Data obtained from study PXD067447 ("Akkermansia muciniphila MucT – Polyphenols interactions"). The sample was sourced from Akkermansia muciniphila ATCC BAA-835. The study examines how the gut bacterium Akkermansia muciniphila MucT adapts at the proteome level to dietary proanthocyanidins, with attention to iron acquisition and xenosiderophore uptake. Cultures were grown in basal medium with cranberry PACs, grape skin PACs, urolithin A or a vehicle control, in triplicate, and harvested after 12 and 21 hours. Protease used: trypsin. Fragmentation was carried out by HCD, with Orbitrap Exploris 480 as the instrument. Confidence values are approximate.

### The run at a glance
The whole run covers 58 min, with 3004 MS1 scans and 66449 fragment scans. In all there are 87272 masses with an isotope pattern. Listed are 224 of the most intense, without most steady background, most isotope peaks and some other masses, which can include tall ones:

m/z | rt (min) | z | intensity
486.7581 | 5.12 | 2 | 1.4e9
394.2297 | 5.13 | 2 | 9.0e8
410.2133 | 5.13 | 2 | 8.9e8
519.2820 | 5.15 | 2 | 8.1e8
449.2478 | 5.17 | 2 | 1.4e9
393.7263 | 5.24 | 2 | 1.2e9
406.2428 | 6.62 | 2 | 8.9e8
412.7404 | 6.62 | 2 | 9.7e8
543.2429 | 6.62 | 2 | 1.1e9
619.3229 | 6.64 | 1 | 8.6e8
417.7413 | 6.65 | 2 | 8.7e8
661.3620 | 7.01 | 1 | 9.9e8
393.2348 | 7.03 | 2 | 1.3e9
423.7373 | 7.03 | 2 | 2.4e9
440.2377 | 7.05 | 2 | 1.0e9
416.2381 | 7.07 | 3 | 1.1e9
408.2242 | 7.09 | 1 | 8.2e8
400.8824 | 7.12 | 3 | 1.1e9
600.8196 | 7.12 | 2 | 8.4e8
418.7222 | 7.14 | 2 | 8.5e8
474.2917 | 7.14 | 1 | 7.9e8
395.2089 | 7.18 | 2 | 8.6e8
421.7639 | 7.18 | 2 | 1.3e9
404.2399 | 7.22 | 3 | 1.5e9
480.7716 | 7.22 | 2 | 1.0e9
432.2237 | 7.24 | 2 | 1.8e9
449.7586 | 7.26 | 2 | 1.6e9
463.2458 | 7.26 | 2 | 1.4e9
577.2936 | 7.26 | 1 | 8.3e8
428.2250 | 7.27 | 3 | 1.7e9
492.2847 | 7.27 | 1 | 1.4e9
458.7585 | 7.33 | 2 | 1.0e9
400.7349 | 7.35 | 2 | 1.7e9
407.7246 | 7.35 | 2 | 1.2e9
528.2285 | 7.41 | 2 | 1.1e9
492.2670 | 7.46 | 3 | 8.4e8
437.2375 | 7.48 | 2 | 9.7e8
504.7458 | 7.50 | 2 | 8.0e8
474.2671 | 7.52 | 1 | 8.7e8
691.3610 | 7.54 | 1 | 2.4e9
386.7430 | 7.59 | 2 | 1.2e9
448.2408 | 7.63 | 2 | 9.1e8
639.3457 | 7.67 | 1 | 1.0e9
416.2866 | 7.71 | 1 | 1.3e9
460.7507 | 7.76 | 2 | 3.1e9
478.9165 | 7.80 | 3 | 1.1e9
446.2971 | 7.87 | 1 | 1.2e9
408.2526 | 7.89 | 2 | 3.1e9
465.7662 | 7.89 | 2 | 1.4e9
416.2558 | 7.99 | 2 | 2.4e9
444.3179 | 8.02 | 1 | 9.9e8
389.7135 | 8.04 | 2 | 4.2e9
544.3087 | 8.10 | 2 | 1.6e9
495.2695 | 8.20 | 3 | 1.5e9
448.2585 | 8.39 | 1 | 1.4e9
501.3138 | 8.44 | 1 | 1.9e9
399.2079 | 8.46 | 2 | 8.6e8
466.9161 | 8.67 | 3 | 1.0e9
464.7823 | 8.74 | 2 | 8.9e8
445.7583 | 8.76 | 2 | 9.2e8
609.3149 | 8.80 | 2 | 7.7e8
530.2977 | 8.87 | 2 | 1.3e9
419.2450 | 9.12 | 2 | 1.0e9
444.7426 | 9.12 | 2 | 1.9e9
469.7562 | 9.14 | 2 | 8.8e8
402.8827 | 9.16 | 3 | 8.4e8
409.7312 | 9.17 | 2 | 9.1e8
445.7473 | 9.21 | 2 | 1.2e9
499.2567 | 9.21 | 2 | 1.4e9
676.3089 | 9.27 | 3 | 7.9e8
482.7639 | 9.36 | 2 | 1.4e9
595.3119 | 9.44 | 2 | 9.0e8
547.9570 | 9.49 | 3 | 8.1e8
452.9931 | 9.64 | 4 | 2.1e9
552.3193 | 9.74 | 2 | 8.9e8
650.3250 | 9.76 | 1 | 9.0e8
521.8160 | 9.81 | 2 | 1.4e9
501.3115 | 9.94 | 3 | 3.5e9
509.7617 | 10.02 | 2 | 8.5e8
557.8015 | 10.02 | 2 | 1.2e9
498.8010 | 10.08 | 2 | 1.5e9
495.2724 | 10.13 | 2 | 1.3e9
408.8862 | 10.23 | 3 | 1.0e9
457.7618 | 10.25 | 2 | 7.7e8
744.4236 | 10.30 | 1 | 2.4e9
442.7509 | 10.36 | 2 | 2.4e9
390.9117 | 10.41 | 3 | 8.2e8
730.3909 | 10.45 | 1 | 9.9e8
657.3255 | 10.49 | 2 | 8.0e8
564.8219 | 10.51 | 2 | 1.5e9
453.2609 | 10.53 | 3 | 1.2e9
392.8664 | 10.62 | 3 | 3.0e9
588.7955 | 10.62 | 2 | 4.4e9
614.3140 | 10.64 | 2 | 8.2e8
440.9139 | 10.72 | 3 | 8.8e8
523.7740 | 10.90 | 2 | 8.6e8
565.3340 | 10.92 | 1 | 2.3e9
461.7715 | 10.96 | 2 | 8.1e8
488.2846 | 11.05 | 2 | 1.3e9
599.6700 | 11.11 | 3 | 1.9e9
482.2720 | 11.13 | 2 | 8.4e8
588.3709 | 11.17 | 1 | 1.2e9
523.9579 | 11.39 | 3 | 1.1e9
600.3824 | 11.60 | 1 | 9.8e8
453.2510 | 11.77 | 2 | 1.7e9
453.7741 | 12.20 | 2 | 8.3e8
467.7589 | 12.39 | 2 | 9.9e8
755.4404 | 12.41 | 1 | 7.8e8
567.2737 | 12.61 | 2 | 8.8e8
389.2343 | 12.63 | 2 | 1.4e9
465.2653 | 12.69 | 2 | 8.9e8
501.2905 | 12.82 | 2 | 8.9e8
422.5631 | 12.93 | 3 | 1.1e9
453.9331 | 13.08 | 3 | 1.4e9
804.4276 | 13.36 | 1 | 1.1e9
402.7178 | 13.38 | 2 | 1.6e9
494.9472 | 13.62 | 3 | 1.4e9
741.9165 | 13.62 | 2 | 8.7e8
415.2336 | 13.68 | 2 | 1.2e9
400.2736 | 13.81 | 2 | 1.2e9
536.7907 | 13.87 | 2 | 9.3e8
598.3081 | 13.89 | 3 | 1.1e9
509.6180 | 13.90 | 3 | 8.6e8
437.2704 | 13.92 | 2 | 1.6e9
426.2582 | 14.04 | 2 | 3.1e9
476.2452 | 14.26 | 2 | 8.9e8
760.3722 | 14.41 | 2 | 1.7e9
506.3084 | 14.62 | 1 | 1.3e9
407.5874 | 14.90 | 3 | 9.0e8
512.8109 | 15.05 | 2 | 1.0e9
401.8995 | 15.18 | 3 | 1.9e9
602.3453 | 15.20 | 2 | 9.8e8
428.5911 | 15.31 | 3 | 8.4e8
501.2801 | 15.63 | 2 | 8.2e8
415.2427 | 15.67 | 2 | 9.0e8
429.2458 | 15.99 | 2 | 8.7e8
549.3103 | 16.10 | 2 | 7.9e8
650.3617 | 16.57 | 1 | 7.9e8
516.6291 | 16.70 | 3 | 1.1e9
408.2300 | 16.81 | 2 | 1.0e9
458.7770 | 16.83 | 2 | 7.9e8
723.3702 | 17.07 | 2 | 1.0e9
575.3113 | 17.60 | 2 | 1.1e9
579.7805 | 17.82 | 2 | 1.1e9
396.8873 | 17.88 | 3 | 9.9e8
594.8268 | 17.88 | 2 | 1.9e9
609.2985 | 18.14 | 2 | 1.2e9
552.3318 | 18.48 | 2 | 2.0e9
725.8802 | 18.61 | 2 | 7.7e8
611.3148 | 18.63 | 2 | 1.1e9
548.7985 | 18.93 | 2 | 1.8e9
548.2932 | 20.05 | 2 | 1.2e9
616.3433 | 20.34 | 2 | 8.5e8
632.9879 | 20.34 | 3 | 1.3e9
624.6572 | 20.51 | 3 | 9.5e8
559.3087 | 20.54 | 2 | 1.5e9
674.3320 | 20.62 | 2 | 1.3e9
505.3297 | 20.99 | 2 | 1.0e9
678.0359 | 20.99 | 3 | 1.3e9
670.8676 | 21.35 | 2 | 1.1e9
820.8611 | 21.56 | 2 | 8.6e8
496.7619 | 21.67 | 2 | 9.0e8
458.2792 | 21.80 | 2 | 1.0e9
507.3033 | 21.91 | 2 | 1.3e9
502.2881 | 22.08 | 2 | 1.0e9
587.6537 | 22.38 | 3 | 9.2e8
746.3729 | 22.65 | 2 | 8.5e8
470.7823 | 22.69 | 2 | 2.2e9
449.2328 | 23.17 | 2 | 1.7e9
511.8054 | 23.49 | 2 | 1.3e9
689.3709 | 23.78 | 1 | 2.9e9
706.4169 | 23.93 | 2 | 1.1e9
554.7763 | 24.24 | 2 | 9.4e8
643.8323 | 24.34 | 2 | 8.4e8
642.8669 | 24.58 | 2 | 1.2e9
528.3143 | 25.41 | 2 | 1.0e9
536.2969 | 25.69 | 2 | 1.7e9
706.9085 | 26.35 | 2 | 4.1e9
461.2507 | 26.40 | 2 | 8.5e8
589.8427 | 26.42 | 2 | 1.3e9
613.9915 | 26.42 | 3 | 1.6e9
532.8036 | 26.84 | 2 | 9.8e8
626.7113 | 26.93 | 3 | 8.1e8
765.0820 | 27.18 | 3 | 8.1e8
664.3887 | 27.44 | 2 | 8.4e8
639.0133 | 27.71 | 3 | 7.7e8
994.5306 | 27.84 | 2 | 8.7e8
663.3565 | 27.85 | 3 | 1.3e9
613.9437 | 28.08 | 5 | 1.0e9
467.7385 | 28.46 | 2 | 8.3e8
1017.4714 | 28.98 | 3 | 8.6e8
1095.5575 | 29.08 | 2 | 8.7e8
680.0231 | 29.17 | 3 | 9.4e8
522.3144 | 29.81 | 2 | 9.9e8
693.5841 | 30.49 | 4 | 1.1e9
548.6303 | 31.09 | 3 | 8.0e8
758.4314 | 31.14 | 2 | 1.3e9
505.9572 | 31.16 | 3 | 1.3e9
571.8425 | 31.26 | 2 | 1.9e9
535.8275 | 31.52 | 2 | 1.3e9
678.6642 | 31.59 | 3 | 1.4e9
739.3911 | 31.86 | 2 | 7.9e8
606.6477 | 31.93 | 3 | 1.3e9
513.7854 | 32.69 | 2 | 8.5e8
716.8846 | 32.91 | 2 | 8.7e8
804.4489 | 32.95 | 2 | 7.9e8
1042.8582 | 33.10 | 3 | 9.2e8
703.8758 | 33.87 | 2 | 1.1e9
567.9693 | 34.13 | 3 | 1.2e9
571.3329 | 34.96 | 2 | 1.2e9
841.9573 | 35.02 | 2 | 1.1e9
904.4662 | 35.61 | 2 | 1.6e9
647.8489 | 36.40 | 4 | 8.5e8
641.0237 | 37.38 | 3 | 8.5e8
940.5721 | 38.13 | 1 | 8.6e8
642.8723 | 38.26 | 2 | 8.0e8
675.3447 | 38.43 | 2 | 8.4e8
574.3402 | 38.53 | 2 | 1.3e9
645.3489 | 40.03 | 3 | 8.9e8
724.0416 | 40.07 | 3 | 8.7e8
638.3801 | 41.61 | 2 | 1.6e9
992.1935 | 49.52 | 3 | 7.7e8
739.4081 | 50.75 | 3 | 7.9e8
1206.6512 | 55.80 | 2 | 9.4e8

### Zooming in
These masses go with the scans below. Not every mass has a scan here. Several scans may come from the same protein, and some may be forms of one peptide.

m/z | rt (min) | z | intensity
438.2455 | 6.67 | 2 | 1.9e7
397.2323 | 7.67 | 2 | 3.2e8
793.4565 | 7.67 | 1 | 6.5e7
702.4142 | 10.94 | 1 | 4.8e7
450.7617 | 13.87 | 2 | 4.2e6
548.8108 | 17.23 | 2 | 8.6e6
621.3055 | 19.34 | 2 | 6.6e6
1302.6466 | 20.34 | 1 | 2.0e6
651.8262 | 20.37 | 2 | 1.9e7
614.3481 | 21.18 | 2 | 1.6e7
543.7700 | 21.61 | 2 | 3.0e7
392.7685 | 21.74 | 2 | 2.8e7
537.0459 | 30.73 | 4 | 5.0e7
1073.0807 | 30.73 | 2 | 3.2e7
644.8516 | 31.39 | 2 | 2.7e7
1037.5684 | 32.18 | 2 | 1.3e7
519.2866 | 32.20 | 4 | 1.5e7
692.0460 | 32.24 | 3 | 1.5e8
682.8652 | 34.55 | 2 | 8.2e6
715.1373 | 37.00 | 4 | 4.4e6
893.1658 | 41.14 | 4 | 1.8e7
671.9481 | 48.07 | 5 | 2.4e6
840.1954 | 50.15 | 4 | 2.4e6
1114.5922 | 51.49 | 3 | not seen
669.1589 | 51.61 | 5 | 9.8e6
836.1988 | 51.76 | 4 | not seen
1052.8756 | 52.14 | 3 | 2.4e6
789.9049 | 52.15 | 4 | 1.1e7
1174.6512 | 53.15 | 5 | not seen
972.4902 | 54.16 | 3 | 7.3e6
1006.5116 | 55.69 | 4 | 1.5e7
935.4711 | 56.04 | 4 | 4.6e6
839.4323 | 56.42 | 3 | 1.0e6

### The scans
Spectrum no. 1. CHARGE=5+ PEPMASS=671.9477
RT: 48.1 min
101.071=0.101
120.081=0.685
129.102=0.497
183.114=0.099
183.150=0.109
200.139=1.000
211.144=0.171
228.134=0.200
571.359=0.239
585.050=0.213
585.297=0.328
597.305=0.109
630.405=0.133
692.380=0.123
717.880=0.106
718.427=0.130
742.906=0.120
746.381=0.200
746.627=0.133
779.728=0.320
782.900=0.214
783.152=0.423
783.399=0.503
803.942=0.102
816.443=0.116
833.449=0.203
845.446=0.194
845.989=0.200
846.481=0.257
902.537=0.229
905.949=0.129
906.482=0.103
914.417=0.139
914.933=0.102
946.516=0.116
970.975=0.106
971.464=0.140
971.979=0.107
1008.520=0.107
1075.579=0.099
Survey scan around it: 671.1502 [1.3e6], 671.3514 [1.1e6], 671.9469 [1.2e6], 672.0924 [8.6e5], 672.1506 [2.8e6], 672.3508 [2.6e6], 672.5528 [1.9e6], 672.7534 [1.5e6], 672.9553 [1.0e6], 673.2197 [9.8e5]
Assignment: AKIGLFFQNPEATKLFEEVNAYGEELRNK
Confidence: 90%
Source protein: YlbF family regulator (Amuc_1588, B2ULM1)
Annotated peaks: immonium Q (101.071); immonium F (120.081); y1-18 (129.102); b2-17 (183.114); b2 (200.139); y10^2 (597.305); b6 (630.405); y20^3 (779.728); b21^3 (783.399); y7 (845.446); y15^2 (905.949); y8 (1008.520)
Apparently also in the isolation window: NIFDTDAFAKYAADHQFVLLELDFPKAAGK (5+), giving b2 (228.134); y6 (571.359); y7 (718.427); y8 (833.449); y10 (1075.579)

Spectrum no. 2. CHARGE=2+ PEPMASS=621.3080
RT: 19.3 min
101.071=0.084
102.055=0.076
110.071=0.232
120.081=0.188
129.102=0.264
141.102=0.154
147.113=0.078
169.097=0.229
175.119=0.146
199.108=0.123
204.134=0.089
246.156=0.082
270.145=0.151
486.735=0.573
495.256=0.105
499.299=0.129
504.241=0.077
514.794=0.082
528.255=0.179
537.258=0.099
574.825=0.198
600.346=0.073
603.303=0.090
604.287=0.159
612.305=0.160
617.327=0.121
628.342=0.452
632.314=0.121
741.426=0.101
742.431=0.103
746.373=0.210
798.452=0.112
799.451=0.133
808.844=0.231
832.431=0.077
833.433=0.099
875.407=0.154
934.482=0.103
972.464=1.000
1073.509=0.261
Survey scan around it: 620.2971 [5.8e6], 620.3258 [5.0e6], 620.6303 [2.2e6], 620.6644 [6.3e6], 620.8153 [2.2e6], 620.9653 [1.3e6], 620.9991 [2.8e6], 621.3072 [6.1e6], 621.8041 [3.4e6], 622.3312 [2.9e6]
Assignment: APTPEEIEEAR
Confidence: 90%
Source protein: YlbF family regulator (Amuc_1588, B2ULM1)
Annotated peaks: immonium E (102.055); a2 (141.102); b2 (169.097); y1 (175.119); int(PT) (199.108); y2 (246.156); b3 (270.145); y8^2 (486.735); y4 (504.241); y9-18^2 (528.255); y9^2 (537.258); y5 (617.327); y6 (746.373); y7 (875.407); y8 (972.464); y9 (1073.509)
Apparently also in the isolation window: RLSAAELGQTSIHYQGK (3+), giving y1 (147.113); y2 (204.134); y4 (495.256); b5 (499.299); b6 (628.342); y5 (632.314); b7 (741.426); b8 (798.452); y7 (832.431)

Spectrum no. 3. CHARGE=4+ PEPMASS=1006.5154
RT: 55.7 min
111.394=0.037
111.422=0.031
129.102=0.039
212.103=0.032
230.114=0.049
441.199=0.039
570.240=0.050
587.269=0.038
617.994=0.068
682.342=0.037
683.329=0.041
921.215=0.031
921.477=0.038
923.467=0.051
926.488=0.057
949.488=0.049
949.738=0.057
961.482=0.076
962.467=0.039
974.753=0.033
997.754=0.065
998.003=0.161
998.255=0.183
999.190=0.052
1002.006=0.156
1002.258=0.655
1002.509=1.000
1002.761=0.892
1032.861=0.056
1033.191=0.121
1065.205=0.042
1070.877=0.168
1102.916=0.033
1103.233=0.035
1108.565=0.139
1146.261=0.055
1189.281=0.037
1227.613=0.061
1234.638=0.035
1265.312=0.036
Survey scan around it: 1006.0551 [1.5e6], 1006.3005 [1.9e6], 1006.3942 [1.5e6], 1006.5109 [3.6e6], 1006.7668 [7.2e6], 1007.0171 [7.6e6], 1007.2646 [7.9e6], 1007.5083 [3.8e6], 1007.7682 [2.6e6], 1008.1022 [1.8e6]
Assignment: QTIDELLNTINHYLGMSIDLGRAPTPEEIEEARQR
Confidence: 90%
Source protein: YlbF family regulator (Amuc_1588, B2ULM1)
Annotated peaks: b2-18 (212.103); b2 (230.114); b4-17 (441.199); b5-17 (570.240); b5 (587.269); y16^3 (617.994); b6-18 (682.342); b6-17 (683.329); y24^3 (923.467); y16^2 (926.488); y25^3 (961.482); y26^3 (999.190); parent-18^4 (1002.006); parent-17^4 (1002.258); parent-17^4 iso1 (1002.509); parent-17^4 iso2 (1002.761); y27^3 (1032.861); y27^3 iso1 (1033.191); y28^3 (1070.877); y29^3 (1108.565); y30^3 (1146.261); y31^3 (1189.281); y32^3 (1227.613); y22^2 (1234.638); y33^3 (1265.312)

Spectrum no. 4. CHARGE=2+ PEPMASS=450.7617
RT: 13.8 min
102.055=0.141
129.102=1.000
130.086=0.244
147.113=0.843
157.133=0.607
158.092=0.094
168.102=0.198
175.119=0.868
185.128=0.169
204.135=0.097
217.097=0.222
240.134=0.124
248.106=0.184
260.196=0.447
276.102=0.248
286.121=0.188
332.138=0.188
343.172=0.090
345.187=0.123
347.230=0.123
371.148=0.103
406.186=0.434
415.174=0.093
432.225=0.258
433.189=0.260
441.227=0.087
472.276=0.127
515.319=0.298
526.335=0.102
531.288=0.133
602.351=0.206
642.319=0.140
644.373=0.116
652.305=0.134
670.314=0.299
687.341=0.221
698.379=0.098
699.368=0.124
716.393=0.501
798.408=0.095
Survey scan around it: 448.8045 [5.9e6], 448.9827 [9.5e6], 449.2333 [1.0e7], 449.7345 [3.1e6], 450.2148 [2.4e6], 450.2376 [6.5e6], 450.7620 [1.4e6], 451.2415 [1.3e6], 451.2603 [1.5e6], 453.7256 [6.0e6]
Assignment: ALNSPTLGK
Confidence: 99%
Source protein: Adenine DNA glycosylase (Amuc_1972, B2UNR9)
Annotated peaks: y1-18 (129.102); y1-17 (130.086); y1 (147.113); a2 (157.133); b2 (185.128); y2 (204.135); y5 (515.319); y6 (602.351); y7-18 (698.379); y7-17 (699.368); y7 (716.393)

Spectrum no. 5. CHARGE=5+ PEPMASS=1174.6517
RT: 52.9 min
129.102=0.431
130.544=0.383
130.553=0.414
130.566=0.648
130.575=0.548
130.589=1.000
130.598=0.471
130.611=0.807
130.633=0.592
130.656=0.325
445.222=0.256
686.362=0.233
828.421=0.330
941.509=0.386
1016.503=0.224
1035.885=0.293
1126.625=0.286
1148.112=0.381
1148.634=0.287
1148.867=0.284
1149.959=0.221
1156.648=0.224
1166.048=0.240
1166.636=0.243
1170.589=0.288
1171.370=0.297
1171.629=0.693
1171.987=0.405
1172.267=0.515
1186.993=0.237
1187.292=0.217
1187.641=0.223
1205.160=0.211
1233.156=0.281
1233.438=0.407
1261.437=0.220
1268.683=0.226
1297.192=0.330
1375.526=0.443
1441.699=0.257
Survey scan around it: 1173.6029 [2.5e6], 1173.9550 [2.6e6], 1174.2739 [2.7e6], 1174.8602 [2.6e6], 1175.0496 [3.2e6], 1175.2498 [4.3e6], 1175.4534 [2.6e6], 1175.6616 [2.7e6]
Assignment: unidentified

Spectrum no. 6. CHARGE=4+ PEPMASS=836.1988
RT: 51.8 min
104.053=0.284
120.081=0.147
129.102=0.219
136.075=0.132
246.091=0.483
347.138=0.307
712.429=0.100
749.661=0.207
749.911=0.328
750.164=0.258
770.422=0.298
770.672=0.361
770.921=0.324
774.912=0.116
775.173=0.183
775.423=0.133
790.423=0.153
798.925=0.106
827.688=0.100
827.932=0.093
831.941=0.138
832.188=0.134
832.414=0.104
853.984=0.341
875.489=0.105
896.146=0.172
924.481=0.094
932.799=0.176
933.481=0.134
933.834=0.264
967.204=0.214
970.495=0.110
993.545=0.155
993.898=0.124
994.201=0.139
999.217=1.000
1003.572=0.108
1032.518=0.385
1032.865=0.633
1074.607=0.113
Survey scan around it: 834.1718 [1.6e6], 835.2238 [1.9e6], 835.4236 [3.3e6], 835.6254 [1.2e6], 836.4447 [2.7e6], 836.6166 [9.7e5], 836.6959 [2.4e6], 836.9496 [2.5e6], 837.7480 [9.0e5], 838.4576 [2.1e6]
Assignment: MNTPVLNDNLRAATEALCNLLAKEDKVVASK
Confidence: 60%
Competing matches: none of these [40%]
Source protein: YlbF family regulator (Amuc_1588, B2ULM1), if the peptide is right
Annotated peaks: immonium M (104.053); y1-18 (129.102); b2 (246.091); b3 (347.138); y28^4 (749.661); y28^4 iso1 (749.911); y28^4 iso2 (750.164); parent-17^4 (831.941); parent-17^4 iso1 (832.188); y8 (875.489); y25^3 (896.146); y26^3 (933.834); y19-17^2 (993.545); y28^3 (999.217); y9 (1003.572); y10 (1074.607)

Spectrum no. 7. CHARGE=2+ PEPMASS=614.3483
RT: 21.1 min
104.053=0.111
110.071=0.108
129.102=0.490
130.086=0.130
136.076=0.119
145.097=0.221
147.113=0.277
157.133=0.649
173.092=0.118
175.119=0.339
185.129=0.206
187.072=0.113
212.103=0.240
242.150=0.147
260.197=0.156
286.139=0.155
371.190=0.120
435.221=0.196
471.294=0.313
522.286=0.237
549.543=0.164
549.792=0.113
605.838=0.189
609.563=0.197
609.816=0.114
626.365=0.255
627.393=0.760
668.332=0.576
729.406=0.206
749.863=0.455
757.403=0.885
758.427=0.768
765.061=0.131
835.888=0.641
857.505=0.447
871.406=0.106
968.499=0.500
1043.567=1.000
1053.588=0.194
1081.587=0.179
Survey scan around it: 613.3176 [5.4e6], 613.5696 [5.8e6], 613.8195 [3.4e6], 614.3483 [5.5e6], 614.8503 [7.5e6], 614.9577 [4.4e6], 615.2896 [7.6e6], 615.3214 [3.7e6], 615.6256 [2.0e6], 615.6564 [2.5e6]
Assignment: VAEGIAAADK[Acetyl]IK
Confidence: 30%
Competing matches: none of these [70%]
Source protein: Uncharacterized protein (CXU22_03405, A0A2N8HF47), if the peptide is right
Annotated peaks: y1-18 (129.102); y1-17 (130.086); y1 (147.113); y2 (260.197); parent-17^2 (605.838); b10 (968.499); a11 (1053.588); b11 (1081.587)

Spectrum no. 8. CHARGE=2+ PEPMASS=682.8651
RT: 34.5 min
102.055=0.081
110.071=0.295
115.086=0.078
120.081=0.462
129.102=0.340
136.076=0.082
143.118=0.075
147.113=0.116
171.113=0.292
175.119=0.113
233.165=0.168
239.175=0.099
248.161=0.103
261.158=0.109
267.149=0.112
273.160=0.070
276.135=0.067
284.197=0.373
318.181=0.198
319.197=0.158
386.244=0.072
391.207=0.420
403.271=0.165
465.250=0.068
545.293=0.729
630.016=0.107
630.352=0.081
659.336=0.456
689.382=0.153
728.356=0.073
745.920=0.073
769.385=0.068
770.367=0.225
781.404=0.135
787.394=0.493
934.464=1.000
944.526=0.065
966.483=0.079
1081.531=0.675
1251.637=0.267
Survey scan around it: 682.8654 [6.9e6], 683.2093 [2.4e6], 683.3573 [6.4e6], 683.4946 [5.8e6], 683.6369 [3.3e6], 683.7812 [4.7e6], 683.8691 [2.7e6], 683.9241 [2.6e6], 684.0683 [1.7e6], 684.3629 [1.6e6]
Assignment: IGLFFQNPEATK
Confidence: 99%
Source protein: YlbF family regulator (Amuc_1588, B2ULM1)
Annotated peaks: immonium E (102.055); immonium F (120.081); y1-18 (129.102); a2 (143.118); y1 (147.113); b2 (171.113); int(LF-28) (233.165); y2 (248.161); int(LF) (261.158); int(FQ) (276.135); b3 (284.197); int(GLF) (318.181); y3 (319.197); int(GLFF) (465.250); y5 (545.293); y6 (659.336); y7-18 (769.385); y7-17 (770.367); y7 (787.394); y8 (934.464); y9 (1081.531); y11 (1251.637)

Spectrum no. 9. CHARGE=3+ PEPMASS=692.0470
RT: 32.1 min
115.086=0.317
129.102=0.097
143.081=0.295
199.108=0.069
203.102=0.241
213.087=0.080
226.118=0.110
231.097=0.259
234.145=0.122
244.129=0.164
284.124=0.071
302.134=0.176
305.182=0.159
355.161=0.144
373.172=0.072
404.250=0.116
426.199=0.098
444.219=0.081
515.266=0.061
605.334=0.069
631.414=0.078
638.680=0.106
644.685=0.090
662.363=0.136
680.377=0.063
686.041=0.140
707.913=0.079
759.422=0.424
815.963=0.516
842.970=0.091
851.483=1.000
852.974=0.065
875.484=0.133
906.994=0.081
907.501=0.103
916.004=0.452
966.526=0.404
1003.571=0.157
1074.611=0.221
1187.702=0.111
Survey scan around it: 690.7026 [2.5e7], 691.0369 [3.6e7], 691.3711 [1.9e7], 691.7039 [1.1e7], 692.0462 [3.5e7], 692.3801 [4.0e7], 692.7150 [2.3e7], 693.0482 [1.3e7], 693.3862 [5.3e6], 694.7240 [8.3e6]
Assignment: AATEALCNLLAKEDKVVASK
Confidence: 99%
Source protein: YlbF family regulator (Amuc_1588, B2ULM1)
Annotated peaks: a2 (115.086); y1-18 (129.102); b2 (143.081); int(TE-28) (203.102); int(TE-18) (213.087); b3-18 (226.118); int(TE) (231.097); y2 (234.145); b3 (244.129); int(ATE-18) (284.124); int(ATE) (302.134); y3 (305.182); b4-18 (355.161); b4 (373.172); y4 (404.250); b5-18 (426.199); y6 (631.414); y18^3 (644.685); parent-18^3 (686.041); y13^2 (707.913); y14^2 (759.422); y15^2 (815.963); y16-17^2 (842.970); y16^2 (851.483); y8 (875.484); y17-18^2 (906.994); y17-18^2 iso1 (907.501); y17^2 (916.004); y18^2 (966.526); y9 (1003.571); y10 (1074.611); y11 (1187.702)

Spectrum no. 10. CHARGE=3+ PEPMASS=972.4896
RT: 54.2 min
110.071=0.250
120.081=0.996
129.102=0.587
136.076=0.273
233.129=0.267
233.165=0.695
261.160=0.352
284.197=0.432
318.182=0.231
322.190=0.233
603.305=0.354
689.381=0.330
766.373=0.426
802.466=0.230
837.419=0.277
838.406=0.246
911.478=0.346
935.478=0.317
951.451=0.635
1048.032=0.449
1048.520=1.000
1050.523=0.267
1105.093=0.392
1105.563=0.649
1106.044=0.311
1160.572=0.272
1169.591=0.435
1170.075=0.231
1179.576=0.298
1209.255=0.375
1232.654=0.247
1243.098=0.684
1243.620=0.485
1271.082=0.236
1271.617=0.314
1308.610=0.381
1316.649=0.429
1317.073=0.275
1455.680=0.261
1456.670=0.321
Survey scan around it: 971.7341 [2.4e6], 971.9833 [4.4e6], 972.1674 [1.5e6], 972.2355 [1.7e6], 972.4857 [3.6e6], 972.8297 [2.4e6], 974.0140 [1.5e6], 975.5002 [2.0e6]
Assignment: IGLFFQN[Deamidated]PEATKLFEEVNAYGEELR
Confidence: 45%
Competing matches: IGLFFQ[Deamidated]NPEATKLFEEVNAYGEELR [30%]; none of these [25%]
Source protein: YlbF family regulator (Amuc_1588, B2ULM1), if the peptide is right
Annotated peaks for the first candidate: immonium F (120.081); immonium Y (136.076); int(LF-28) (233.165); int(LF) (261.160); b3 (284.197); int(GLF) (318.182); y5 (603.305); y6 (766.373); y7 (837.419); y8 (951.451); y18^2 (1048.032); y9 (1050.523); y20-18^2 (1160.572); y10 (1179.576); y21^2 (1243.098); y11 (1308.610); y22^2 (1316.649); y12 (1455.680)

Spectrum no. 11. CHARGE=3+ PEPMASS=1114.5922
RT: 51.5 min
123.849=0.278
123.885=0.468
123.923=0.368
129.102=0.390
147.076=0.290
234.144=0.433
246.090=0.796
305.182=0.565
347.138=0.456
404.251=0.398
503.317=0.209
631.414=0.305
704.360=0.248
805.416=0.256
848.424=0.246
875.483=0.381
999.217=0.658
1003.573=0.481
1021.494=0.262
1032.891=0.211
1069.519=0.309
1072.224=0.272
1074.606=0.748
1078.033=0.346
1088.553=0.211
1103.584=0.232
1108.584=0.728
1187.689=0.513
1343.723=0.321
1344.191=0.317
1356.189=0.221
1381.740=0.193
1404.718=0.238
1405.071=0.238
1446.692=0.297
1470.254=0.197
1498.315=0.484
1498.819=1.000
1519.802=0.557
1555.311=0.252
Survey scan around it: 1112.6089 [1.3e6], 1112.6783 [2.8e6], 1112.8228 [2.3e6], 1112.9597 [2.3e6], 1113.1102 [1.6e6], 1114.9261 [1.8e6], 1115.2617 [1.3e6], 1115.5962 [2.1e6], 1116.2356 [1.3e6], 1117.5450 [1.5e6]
Against scan 9, the neutral mass is about 1267.64 Da heavier. Recurring here: that scan's y2, y3, y4, y6, y8, y9, y10 and y11.
Assignment: MNTPVLNDNLRAATEALCNLLAKEDKVVASK
Confidence: 90%
Source protein: YlbF family regulator (Amuc_1588, B2ULM1)
Annotated peaks: y1-18 (129.102); y2 (234.144); b2 (246.090); y3 (305.182); b3 (347.138); y4 (404.251); y5 (503.317); y6 (631.414); y8 (875.483); y28^3 (999.217); y9 (1003.573); b19^2 (1021.494); y29^3 (1032.891); b20-17^2 (1069.519); y10 (1074.606); b20^2 (1078.033); parent-18^3 (1108.584); y11 (1187.689); y25^2 (1343.723); b25^2 (1356.189); y28^2 (1498.315); y28^2 iso1 (1498.819)

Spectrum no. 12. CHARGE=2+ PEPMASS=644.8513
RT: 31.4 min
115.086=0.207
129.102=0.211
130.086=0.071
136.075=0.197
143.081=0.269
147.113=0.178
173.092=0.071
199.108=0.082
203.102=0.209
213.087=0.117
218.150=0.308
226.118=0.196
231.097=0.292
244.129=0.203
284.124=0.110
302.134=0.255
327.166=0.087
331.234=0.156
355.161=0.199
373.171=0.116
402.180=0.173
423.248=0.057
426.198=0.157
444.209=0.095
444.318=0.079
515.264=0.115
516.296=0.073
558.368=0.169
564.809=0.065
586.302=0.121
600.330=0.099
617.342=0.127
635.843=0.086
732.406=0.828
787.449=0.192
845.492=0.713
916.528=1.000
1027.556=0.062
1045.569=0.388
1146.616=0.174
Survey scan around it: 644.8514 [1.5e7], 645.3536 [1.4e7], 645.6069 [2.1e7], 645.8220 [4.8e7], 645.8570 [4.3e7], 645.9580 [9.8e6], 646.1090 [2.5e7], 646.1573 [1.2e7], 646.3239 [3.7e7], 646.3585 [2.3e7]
Relative to scan 9, the neutral mass is about 785.43 Da lighter. The peaks in common include scan 9's b2, b3 and b4. Shifted by that mass, divided by the ion's charge: scan 9's y15^2 to 423.248 (y7^2 here).
Assignment: AATEALC[Propionamide]NLLAK
Confidence: 75%
Competing matches: none of these [25%]
Source protein: YlbF family regulator (Amuc_1588, B2ULM1), if the peptide is right
Annotated peaks: a2 (115.086); y1-18 (129.102); y1-17 (130.086); b2 (143.081); y1 (147.113); int(AT) (173.092); int(TE-28) (203.102); int(TE-18) (213.087); y2 (218.150); b3-18 (226.118); int(TE) (231.097); b3 (244.129); int(ATE-18) (284.124); int(ATE) (302.134); y3 (331.234); b4-18 (355.161); b4 (373.171); int(LC[Propionamide]N) (402.180); y7^2 (423.248); b5-18 (426.198); b5 (444.209); y4 (444.318); int(LC[Propionamide]NL) (515.264); y10-18^2 (564.809); y11-18^2 (600.330); parent-18^2 (635.843); y6 (732.406); y7 (845.492); y8 (916.528); y9-18 (1027.556); y9 (1045.569); y10 (1146.616)

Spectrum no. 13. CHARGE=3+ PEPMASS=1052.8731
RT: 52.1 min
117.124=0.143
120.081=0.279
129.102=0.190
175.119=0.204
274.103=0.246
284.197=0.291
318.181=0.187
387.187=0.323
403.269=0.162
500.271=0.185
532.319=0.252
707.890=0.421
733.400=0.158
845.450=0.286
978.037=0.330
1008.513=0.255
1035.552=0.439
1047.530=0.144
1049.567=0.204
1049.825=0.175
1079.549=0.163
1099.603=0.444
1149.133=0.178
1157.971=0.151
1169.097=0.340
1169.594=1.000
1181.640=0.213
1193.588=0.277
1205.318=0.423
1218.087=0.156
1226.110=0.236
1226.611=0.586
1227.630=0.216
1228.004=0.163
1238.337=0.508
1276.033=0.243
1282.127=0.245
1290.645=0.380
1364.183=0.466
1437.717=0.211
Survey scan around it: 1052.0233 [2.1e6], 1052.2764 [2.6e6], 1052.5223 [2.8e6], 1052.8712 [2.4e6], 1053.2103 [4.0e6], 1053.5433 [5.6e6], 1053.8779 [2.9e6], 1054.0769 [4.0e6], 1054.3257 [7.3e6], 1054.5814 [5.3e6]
Assignment: IGLFFQNPEATKLFEEVNAYGEELRNK
Confidence: 90%
Source protein: YlbF family regulator (Amuc_1588, B2ULM1)
Annotated peaks: immonium F (120.081); y1-18 (129.102); b3 (284.197); y7 (845.450); y8 (1008.513); y18-17^2 (1047.530); y9 (1079.549); y20^2 (1169.097); y10 (1193.588); y21^2 (1226.110); y21^2 iso1 (1226.611)

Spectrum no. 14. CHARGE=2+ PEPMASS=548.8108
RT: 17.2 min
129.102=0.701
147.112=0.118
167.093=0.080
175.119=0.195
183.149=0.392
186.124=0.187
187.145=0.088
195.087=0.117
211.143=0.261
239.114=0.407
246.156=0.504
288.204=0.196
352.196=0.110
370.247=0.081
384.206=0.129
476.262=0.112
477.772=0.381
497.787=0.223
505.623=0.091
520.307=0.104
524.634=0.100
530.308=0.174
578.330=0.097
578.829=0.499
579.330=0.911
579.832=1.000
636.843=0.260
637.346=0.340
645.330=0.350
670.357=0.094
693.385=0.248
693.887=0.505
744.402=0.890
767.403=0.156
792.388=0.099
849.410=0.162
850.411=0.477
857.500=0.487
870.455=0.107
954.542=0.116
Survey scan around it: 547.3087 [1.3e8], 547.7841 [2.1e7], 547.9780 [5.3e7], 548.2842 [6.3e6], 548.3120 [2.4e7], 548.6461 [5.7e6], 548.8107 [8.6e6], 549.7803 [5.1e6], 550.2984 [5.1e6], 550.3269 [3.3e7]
Assignment: AAPIVDANVAR
Confidence: 99%
Source protein: Adenine DNA glycosylase (Amuc_1972, B2UNR9)
Annotated peaks: y1 (175.119); y2 (246.156); y9^2 (477.772); y5 (530.308); y6 (645.330); y7 (744.402); y8 (857.500); y9 (954.542)

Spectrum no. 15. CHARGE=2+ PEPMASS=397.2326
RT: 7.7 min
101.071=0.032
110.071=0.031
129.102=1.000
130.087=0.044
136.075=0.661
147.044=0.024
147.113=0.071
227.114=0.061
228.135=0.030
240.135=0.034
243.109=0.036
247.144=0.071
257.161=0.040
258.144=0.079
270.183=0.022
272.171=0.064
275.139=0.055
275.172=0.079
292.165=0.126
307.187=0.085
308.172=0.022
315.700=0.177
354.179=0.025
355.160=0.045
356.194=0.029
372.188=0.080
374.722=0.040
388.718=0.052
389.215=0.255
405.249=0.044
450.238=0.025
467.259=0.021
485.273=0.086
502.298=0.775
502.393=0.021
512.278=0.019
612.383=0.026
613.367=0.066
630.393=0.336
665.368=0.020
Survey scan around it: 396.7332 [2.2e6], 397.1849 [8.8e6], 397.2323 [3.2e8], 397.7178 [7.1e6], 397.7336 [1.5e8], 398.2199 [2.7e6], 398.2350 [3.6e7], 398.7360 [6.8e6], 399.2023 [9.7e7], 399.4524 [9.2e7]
Assignment: KYANLGK
Confidence: 85%
Competing matches: none of these [15%]
Source protein: DUF3450 domain-containing protein (AMLFYP55_02432, A0A6N2T404)
Annotated peaks: y1-18 (129.102); y1-17 (130.087); immonium Y (136.075); y1 (147.113); b2-17 (275.139); b2 (292.165); int(ANLG) (356.194); parent-17^2 (388.718); y5-17 (485.273); y5 (502.298); y6 (665.368)

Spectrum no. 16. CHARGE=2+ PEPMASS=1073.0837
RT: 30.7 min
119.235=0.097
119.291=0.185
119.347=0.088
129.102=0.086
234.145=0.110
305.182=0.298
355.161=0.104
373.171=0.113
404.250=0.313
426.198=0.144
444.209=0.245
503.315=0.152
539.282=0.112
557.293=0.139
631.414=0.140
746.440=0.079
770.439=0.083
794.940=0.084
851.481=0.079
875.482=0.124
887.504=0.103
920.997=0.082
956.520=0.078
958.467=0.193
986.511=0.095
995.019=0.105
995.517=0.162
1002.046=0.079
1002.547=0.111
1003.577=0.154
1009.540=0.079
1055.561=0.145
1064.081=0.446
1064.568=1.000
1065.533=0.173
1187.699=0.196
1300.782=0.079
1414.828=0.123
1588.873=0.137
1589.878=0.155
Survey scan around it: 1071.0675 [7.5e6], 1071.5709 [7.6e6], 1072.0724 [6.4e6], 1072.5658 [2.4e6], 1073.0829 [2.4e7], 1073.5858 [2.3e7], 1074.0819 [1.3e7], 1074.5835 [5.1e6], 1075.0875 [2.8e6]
Compared with scan 9, the neutral mass is about 71.03 Da heavier. The peaks in common include that scan's b4, y2, y3, y4, y6, y8, y9 and y11. Shifted by that mass, divided by the ion's charge: scan 9's y14^2 to 794.940, y15^2 to 851.481, y18^2 to 1002.046.
Assignment: AATEALC[Propionamide]NLLAKEDKVVASK
Confidence: 90%
Source protein: YlbF family regulator (Amuc_1588, B2ULM1)
Annotated peaks: y1-18 (129.102); y2 (234.145); y3 (305.182); b4-18 (355.161); b4 (373.171); y4 (404.250); b5-18 (426.198); b5 (444.209); y5 (503.315); b6-18 (539.282); b6 (557.293); y6 (631.414); y7 (746.440); y14^2 (794.940); y15^2 (851.481); y8 (875.482); b17^2 (920.997); b18^2 (956.520); b9 (958.467); y18^2 (1002.046); y18^2 iso1 (1002.547); y9 (1003.577); parent-18^2 (1064.081); parent-17^2 (1064.568); y11 (1187.699); y12 (1300.782); y13 (1414.828); y14 (1588.873); y14 iso1 (1589.878)

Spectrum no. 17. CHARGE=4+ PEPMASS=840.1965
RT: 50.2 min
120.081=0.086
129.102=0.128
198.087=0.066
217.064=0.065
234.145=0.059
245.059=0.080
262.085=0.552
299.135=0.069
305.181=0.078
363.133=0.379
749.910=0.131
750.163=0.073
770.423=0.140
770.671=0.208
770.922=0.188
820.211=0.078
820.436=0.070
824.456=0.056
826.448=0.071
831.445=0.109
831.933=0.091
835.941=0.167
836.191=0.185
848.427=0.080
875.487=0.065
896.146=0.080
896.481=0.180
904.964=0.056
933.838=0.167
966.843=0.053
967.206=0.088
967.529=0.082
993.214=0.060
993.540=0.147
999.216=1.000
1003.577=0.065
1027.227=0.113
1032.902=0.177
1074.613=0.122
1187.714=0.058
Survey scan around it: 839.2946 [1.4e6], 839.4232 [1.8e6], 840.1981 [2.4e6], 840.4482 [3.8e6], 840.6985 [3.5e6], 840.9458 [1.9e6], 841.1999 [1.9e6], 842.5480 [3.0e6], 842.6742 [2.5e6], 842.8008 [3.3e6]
Compared with scan 11, this peptide measures about 16.00 Da heavier. The peaks in common include scan 11's y2, y3, y8, y9, y10, y11, y28^3 and y29^3. Shifted by that mass: that scan's b2 to 262.085, b3 to 363.133.
Assignment: M[Oxidation]NTPVLNDNLRAATEALCNLLAKEDKVVASK
Confidence: 90%
Source protein: YlbF family regulator (Amuc_1588, B2ULM1)
Annotated peaks: y1-18 (129.102); b2-64 (198.087); y2 (234.145); b2-17 (245.059); b2 (262.085); b3-64 (299.135); y3 (305.181); b3 (363.133); parent-17^4 (835.941); parent-17^4 iso1 (836.191); y8 (875.487); y25^3 (896.146); y25^3 iso1 (896.481); y26^3 (933.838); y19-17^2 (993.540); y28^3 (999.216); y9 (1003.577); y29^3 (1032.902); y10 (1074.613); y11 (1187.714)

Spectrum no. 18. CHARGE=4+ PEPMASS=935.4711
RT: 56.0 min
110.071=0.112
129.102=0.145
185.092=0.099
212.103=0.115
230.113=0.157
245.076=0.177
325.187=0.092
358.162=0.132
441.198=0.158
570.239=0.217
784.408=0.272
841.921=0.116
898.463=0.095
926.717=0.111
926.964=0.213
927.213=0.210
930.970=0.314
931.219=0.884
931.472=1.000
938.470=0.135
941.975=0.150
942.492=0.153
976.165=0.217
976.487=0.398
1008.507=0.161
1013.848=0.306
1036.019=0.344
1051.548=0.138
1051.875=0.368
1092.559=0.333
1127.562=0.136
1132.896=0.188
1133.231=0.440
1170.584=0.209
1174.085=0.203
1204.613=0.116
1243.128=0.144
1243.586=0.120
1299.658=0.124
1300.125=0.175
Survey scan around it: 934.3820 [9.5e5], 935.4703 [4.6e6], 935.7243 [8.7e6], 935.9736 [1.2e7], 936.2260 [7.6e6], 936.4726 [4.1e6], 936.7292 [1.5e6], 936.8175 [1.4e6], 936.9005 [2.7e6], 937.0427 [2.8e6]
Against scan 3, this peptide measures about 284.18 Da lighter. Recurring here: scan 3's b2. Shifted by that mass, divided by the ion's charge: that scan's y16^2 to 784.408 (y14^2 here), y22^2 to 1092.559 (y20^2 here), y28^3 to 976.165 (y26^3 here), y29^3 to 1013.848 (y27^3 here), y30^3 to 1051.548 (y28^3 here).
Assignment: QTIDELLNTINHYLGMSIDLGRAPTPEEIEEAR
Confidence: 90%
Source protein: YlbF family regulator (Amuc_1588, B2ULM1)
Annotated peaks: immonium H (110.071); b2-18 (212.103); b2 (230.113); int(DE) (245.076); b3-18 (325.187); int(IDE) (358.162); b4-17 (441.198); b5-17 (570.239); y14^2 (784.408); y15^2 (841.921); y16^2 (898.463); parent-18^4 (930.970); parent-17^4 (931.219); parent-17^4 iso1 (931.472); y17^2 (941.975); y26^3 (976.165); y27^3 (1013.848); y19^2 (1036.019); y28^3 (1051.548); y28^3 iso1 (1051.875); y20^2 (1092.559); y30^3 (1132.896); y30^3 iso1 (1133.231); y10 (1170.584); y21^2 (1174.085); y23^2 (1299.658)

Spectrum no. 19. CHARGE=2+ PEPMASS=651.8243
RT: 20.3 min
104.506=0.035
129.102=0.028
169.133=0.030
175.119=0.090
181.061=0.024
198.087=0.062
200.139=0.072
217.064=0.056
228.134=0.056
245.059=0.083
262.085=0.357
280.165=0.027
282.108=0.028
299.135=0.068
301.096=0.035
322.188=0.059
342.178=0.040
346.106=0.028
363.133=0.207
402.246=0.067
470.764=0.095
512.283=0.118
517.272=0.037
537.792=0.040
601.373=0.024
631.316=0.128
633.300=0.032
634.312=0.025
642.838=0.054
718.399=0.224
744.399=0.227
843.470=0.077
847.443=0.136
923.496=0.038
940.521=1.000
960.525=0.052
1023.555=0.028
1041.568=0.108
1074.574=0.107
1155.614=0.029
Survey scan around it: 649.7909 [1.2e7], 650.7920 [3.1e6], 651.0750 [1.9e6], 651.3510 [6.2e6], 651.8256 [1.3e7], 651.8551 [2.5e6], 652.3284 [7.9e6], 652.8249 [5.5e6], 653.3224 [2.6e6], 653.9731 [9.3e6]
Assignment: M[Oxidation]NTPVLNDNLR
Confidence: 90%
Source protein: YlbF family regulator (Amuc_1588, B2ULM1)
Annotated peaks: y1 (175.119); b2-64 (198.087); b2-17 (245.059); b2 (262.085); b3-64 (299.135); b3-17 (346.106); b3 (363.133); y3 (402.246); y8^2 (470.764); y9-18^2 (512.283); y4 (517.272); y5 (631.316); y6 (744.399); y7 (843.470); y8-17 (923.496); y8 (940.521); y9-18 (1023.555); y9 (1041.568); y10 (1155.614)
Apparently also in the isolation window: AGVNIEPFNGKR (2+), giving b3 (228.134); b4 (342.178); y6 (718.399); y7 (847.443); y8 (960.525); y9 (1074.574)

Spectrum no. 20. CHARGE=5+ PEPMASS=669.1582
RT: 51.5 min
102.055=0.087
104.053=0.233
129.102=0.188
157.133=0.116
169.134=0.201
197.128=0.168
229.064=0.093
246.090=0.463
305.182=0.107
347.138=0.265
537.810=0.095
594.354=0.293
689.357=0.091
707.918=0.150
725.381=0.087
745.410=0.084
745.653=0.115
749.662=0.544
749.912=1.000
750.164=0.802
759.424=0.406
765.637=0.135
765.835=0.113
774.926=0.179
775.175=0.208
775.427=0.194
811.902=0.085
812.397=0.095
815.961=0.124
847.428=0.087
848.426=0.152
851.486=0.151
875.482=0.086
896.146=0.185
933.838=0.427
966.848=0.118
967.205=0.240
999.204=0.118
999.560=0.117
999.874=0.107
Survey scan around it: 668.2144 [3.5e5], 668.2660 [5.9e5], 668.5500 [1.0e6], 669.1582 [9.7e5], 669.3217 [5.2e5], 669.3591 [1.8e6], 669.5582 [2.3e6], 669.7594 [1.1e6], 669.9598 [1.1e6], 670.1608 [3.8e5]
Same neutral mass as scan 11, in a different charge state and at about the same time. Shared peaks include that scan's b2, b3, y3, y8 and y28^3.
Assignment: MNTPVLNDNLRAATEALCNLLAKEDKVVASK
Confidence: 90%
Source protein: YlbF family regulator (Amuc_1588, B2ULM1)
Annotated peaks: immonium E (102.055); immonium M (104.053); y1-18 (129.102); int(PV-28) (169.134); int(PV) (197.128); b2-17 (229.064); b2 (246.090); y3 (305.182); b3 (347.138); y10^2 (537.810); y11^2 (594.354); y13^2 (707.918); y14^2 (759.424); b15-18^2 (811.902); b15-17^2 (812.397); y15^2 (815.961); b16-18^2 (847.428); y16^2 (851.486); y8 (875.482); y25^3 (896.146); y26^3 (933.838); y27^3 (966.848); y28^3 (999.204)

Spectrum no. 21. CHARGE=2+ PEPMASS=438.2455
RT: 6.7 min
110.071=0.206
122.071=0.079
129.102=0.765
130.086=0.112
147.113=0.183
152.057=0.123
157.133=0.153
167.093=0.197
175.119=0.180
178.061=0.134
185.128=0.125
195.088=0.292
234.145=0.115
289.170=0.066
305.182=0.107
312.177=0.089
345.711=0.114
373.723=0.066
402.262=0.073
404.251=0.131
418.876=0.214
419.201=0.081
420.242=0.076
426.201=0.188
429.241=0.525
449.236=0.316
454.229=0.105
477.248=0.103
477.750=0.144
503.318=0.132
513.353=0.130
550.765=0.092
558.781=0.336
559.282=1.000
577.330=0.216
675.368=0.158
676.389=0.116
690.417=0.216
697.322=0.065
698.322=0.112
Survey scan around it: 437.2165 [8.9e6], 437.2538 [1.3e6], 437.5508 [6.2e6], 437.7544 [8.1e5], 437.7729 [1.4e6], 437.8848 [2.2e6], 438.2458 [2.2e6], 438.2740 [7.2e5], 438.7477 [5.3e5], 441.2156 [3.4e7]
Compared with scan 9, the neutral mass is about 1198.64 Da lighter. The peaks in common include scan 9's y2, y3 and y4.
Assignment: EDKVVASK
Confidence: 99%
Source protein: YlbF family regulator (Amuc_1588, B2ULM1)
Annotated peaks: y1-18 (129.102); y1-17 (130.086); y1 (147.113); y2 (234.145); y3 (305.182); y7^2 (373.723); y4 (404.251); parent-18^2 (429.241); b4-18 (454.229); y5 (503.318)

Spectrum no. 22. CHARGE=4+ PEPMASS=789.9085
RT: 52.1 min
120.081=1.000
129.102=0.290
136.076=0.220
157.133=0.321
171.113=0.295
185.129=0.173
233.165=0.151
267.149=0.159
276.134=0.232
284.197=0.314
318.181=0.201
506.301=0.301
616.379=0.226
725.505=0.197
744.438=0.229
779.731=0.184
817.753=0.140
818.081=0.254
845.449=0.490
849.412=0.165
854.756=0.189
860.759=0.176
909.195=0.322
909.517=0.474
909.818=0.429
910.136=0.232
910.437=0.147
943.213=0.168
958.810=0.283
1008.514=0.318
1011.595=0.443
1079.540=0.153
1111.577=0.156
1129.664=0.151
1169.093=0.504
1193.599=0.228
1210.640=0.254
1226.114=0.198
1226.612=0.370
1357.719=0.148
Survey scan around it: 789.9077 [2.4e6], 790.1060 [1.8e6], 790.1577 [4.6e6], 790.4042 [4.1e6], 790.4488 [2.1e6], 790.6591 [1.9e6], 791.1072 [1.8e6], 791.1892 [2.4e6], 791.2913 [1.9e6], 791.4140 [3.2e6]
The same neutral mass as scan 13, in a different charge state and at about the same time. The peaks in common include scan 13's b3, y7, y8, y10, y20^2 and y21^2.
Assignment: IGLFFQNPEATKLFEEVNAYGEELRNK
Confidence: 90%
Source protein: YlbF family regulator (Amuc_1588, B2ULM1)
Annotated peaks: immonium F (120.081); y1-18 (129.102); immonium Y (136.076); b2 (171.113); int(FQ) (276.134); b3 (284.197); int(GLF) (318.181); y20^3 (779.731); y21^3 (817.753); y21^3 iso1 (818.081); y7 (845.449); y14^2 (849.412); y8 (1008.514); y20^2 (1169.093); y10 (1193.599); y21^2 (1226.114); y21^2 iso1 (1226.612)

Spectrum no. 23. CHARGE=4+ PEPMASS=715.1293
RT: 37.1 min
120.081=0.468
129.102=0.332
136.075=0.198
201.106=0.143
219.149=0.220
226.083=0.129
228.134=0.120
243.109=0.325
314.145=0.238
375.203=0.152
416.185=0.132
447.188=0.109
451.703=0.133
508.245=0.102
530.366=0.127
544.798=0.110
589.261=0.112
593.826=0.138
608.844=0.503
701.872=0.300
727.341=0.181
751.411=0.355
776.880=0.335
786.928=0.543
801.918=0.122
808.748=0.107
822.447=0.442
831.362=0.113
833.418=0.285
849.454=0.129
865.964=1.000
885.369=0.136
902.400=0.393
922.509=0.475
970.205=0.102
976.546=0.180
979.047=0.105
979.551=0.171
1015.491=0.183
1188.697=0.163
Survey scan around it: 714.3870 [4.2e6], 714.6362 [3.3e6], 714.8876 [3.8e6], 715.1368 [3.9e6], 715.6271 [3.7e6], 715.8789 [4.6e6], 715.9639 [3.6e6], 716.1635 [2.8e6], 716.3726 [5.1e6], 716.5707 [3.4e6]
Assignment: unknown

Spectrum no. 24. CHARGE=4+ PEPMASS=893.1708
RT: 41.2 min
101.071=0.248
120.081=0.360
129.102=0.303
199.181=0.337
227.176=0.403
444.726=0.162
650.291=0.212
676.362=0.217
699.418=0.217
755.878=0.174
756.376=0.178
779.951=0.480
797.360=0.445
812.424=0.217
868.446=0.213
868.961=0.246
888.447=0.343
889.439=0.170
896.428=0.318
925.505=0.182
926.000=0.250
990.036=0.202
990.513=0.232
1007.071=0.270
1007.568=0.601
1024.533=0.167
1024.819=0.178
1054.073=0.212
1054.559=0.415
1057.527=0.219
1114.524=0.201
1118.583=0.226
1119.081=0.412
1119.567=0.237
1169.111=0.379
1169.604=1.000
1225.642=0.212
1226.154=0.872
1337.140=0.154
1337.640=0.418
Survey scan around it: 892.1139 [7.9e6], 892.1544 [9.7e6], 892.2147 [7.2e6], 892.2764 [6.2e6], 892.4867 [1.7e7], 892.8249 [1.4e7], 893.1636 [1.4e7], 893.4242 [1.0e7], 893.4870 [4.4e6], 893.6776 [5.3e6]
Assignment: unknown

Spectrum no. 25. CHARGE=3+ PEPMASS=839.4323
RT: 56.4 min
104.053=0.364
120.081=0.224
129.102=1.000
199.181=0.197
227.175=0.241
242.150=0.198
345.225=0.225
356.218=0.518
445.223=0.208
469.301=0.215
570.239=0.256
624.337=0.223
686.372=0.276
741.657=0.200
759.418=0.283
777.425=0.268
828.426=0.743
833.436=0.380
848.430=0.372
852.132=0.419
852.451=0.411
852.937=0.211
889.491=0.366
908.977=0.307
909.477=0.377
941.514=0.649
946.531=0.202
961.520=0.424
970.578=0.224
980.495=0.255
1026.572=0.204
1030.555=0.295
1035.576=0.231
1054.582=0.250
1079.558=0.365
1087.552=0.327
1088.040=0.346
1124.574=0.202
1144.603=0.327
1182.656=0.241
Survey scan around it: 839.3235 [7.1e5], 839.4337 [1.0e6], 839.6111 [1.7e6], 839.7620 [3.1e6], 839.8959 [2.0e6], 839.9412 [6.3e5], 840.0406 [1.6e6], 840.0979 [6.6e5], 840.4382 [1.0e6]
Assignment: QTIDELLNTINHYLGMSIDLGR
Confidence: 90%
Source protein: YlbF family regulator (Amuc_1588, B2ULM1)
Annotated peaks: immonium M (104.053); y3 (345.225); int(ELL) (356.218); b5-17 (570.239); parent-18^3 (833.436); y8 (848.430); y16^2 (908.977); b8-18 (909.477); y9 (961.520); y19^2 (1087.552); y10 (1124.574)

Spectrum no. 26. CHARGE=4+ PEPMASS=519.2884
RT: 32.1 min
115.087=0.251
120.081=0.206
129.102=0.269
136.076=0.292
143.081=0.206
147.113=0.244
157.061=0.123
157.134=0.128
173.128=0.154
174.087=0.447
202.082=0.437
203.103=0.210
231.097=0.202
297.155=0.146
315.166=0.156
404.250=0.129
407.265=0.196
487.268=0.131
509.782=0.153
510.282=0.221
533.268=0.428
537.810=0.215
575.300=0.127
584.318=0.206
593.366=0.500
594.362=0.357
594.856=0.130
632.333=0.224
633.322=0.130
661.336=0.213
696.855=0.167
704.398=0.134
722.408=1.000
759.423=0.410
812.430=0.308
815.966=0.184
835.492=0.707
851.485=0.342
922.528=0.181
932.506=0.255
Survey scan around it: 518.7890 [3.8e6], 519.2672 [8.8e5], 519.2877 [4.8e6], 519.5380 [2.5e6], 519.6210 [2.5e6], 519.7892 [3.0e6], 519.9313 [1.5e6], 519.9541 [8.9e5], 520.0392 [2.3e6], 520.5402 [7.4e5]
The same neutral mass as scan 9, in a different charge state and at about the same time. Recurring here: that scan's b2, y4, y14^2, y15^2 and y16^2.
Assignment: AATEALCNLLAKEDKVVASK
Confidence: 90%
Source protein: YlbF family regulator (Amuc_1588, B2ULM1)
Annotated peaks: a2 (115.087); y1-18 (129.102); b2 (143.081); y1 (147.113); y4 (404.250); y10^2 (537.810); y11^2 (594.362); y14^2 (759.423); y15^2 (815.966); y16^2 (851.485)

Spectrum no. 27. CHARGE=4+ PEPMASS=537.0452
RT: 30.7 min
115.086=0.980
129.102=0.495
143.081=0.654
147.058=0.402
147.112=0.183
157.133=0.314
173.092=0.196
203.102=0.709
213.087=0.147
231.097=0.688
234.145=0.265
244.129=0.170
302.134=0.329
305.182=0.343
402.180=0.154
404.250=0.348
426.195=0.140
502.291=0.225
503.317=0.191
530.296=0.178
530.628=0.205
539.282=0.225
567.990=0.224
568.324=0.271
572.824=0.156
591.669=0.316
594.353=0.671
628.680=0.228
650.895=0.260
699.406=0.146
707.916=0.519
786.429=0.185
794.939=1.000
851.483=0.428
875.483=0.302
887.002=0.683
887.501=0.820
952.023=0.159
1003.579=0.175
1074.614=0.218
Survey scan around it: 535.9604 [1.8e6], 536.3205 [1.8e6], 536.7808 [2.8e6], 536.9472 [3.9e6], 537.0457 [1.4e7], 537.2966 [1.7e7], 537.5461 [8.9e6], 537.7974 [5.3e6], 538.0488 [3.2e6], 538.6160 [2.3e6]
The same neutral mass as scan 16, at another charge and at about the same time. The peaks in common include scan 16's y2, y3, y4, y5, y8, y9, y14^2 and y15^2.
Assignment: AATEALC[Propionamide]NLLAKEDKVVASK
Confidence: 90%
Source protein: YlbF family regulator (Amuc_1588, B2ULM1)
Annotated peaks: a2 (115.086); y1-18 (129.102); b2 (143.081); y1 (147.112); int(AT) (173.092); int(TE-28) (203.102); int(TE-18) (213.087); int(TE) (231.097); y2 (234.145); b3 (244.129); int(ATE) (302.134); y3 (305.182); int(LC[Propionamide]N) (402.180); y4 (404.250); b5-18 (426.195); y9^2 (502.291); y5 (503.317); y14^3 (530.296); y14^3 iso1 (530.628); b6-18 (539.282); y15^3 (567.990); y15^3 iso1 (568.324); y16^3 (591.669); y11^2 (594.353); y12^2 (650.895); y13-17^2 (699.406); y13^2 (707.916); y14-17^2 (786.429); y14^2 (794.939); y15^2 (851.483); y8 (875.483); y16^2 (887.002); y16^2 iso1 (887.501); y9 (1003.579); y10 (1074.614)

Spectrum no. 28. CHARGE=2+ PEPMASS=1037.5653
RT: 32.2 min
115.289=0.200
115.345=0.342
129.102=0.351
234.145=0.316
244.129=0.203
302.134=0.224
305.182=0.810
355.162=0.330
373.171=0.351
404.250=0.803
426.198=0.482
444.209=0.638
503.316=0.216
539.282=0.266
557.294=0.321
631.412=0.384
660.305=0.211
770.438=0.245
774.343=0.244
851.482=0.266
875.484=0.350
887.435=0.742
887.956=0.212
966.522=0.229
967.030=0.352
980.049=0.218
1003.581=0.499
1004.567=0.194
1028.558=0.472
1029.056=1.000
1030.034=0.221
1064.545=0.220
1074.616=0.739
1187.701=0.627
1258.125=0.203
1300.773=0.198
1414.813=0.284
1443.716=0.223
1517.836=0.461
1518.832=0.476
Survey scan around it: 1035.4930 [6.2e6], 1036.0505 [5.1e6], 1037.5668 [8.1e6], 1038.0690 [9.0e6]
Same neutral mass as scan 9, in a different charge state and at about the same time. The peaks in common include that scan's y4, y6, y8, y9, y10, y11, y16^2 and y18^2.
Assignment: AATEALCNLLAKEDKVVASK
Confidence: 99%
Source protein: YlbF family regulator (Amuc_1588, B2ULM1)
Annotated peaks: y1-18 (129.102); y2 (234.145); b3 (244.129); int(ATE) (302.134); y3 (305.182); b4-18 (355.162); b4 (373.171); y4 (404.250); b5-18 (426.198); b5 (444.209); y5 (503.316); b6-18 (539.282); b6 (557.294); y6 (631.412); b7 (660.305); b8 (774.343); y16^2 (851.482); y8 (875.484); b9 (887.435); y18^2 (966.522); y18^2 iso1 (967.030); y9 (1003.581); parent-18^2 (1028.558); parent-17^2 (1029.056); y10 (1074.616); y11 (1187.701); y12 (1300.773); y13 (1414.813); b14 (1443.716); y14 (1517.836); y14 iso1 (1518.832)

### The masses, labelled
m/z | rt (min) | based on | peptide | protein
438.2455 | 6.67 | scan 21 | EDKVVASK | YlbF family regulator (B2ULM1)
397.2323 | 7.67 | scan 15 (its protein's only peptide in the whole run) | KYANLGK | DUF3450 domain-containing protein (A0A6N2T404) (rests on one peptide)
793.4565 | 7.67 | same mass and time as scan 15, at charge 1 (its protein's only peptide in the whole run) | KYANLGK | DUF3450 domain-containing protein (A0A6N2T404) (rests on one peptide)
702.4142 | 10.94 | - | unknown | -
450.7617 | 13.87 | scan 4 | ALNSPTLGK | Adenine DNA glycosylase (B2UNR9)
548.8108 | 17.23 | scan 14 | AAPIVDANVAR | Adenine DNA glycosylase (B2UNR9)
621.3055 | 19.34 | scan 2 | APTPEEIEEAR | YlbF family regulator (B2ULM1)
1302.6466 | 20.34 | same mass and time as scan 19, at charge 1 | M[Oxidation]NTPVLNDNLR | YlbF family regulator (B2ULM1)
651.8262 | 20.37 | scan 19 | M[Oxidation]NTPVLNDNLR | YlbF family regulator (B2ULM1)
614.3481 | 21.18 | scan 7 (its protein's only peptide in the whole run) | VAEGIAAADK[Acetyl]IK (only a guess) | Uncharacterized protein (A0A2N8HF47), if the peptide is right (rests on one peptide)
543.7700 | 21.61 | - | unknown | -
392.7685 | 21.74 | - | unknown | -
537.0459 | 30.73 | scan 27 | AATEALC[Propionamide]NLLAKEDKVVASK | YlbF family regulator (B2ULM1)
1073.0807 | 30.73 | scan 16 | AATEALC[Propionamide]NLLAKEDKVVASK | YlbF family regulator (B2ULM1)
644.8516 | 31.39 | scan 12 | AATEALC[Propionamide]NLLAK (uncertain) | YlbF family regulator (B2ULM1), if the peptide is right
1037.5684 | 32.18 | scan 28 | AATEALCNLLAKEDKVVASK | YlbF family regulator (B2ULM1)
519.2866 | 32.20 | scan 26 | AATEALCNLLAKEDKVVASK | YlbF family regulator (B2ULM1)
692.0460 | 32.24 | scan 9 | AATEALCNLLAKEDKVVASK | YlbF family regulator (B2ULM1)
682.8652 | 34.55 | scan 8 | IGLFFQNPEATK | YlbF family regulator (B2ULM1)
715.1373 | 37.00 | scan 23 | unknown | -
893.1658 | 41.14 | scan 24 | unknown | -
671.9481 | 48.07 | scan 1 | AKIGLFFQNPEATKLFEEVNAYGEELRNK | YlbF family regulator (B2ULM1)
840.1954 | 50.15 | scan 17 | M[Oxidation]NTPVLNDNLRAATEALCNLLAKEDKVVASK | YlbF family regulator (B2ULM1)
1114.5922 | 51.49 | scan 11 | MNTPVLNDNLRAATEALCNLLAKEDKVVASK | YlbF family regulator (B2ULM1)
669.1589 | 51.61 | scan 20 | MNTPVLNDNLRAATEALCNLLAKEDKVVASK | YlbF family regulator (B2ULM1)
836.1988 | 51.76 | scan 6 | MNTPVLNDNLRAATEALCNLLAKEDKVVASK (uncertain) | YlbF family regulator (B2ULM1), if the peptide is right
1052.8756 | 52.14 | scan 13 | IGLFFQNPEATKLFEEVNAYGEELRNK | YlbF family regulator (B2ULM1)
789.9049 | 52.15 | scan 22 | IGLFFQNPEATKLFEEVNAYGEELRNK | YlbF family regulator (B2ULM1)
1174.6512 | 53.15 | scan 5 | unknown | -
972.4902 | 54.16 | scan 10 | IGLFFQN[Deamidated]PEATKLFEEVNAYGEELR (only a guess) | YlbF family regulator (B2ULM1), if the peptide is right
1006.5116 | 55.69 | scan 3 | QTIDELLNTINHYLGMSIDLGRAPTPEEIEEARQR | YlbF family regulator (B2ULM1)
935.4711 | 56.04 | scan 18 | QTIDELLNTINHYLGMSIDLGRAPTPEEIEEAR | YlbF family regulator (B2ULM1)
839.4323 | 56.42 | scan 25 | QTIDELLNTINHYLGMSIDLGR | YlbF family regulator (B2ULM1)

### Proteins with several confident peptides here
- Scans 1, 2, 3, 8, 9, 11, 13, 16, 17, 18, 19, 20, 21, 22, 25, 26, 27 and 28: 11 peptides of YlbF family regulator (Amuc_1588, B2ULM1). These scans cover residues 1-60 and 96-130 of its 169 residues. Scans 6, 10 and 12 may belong here too.
- Scans 4 and 14: 2 peptides of Adenine DNA glycosylase (Amuc_1972, B2UNR9). These scans cover residues 139-149 and 327-335 of its 341 residues.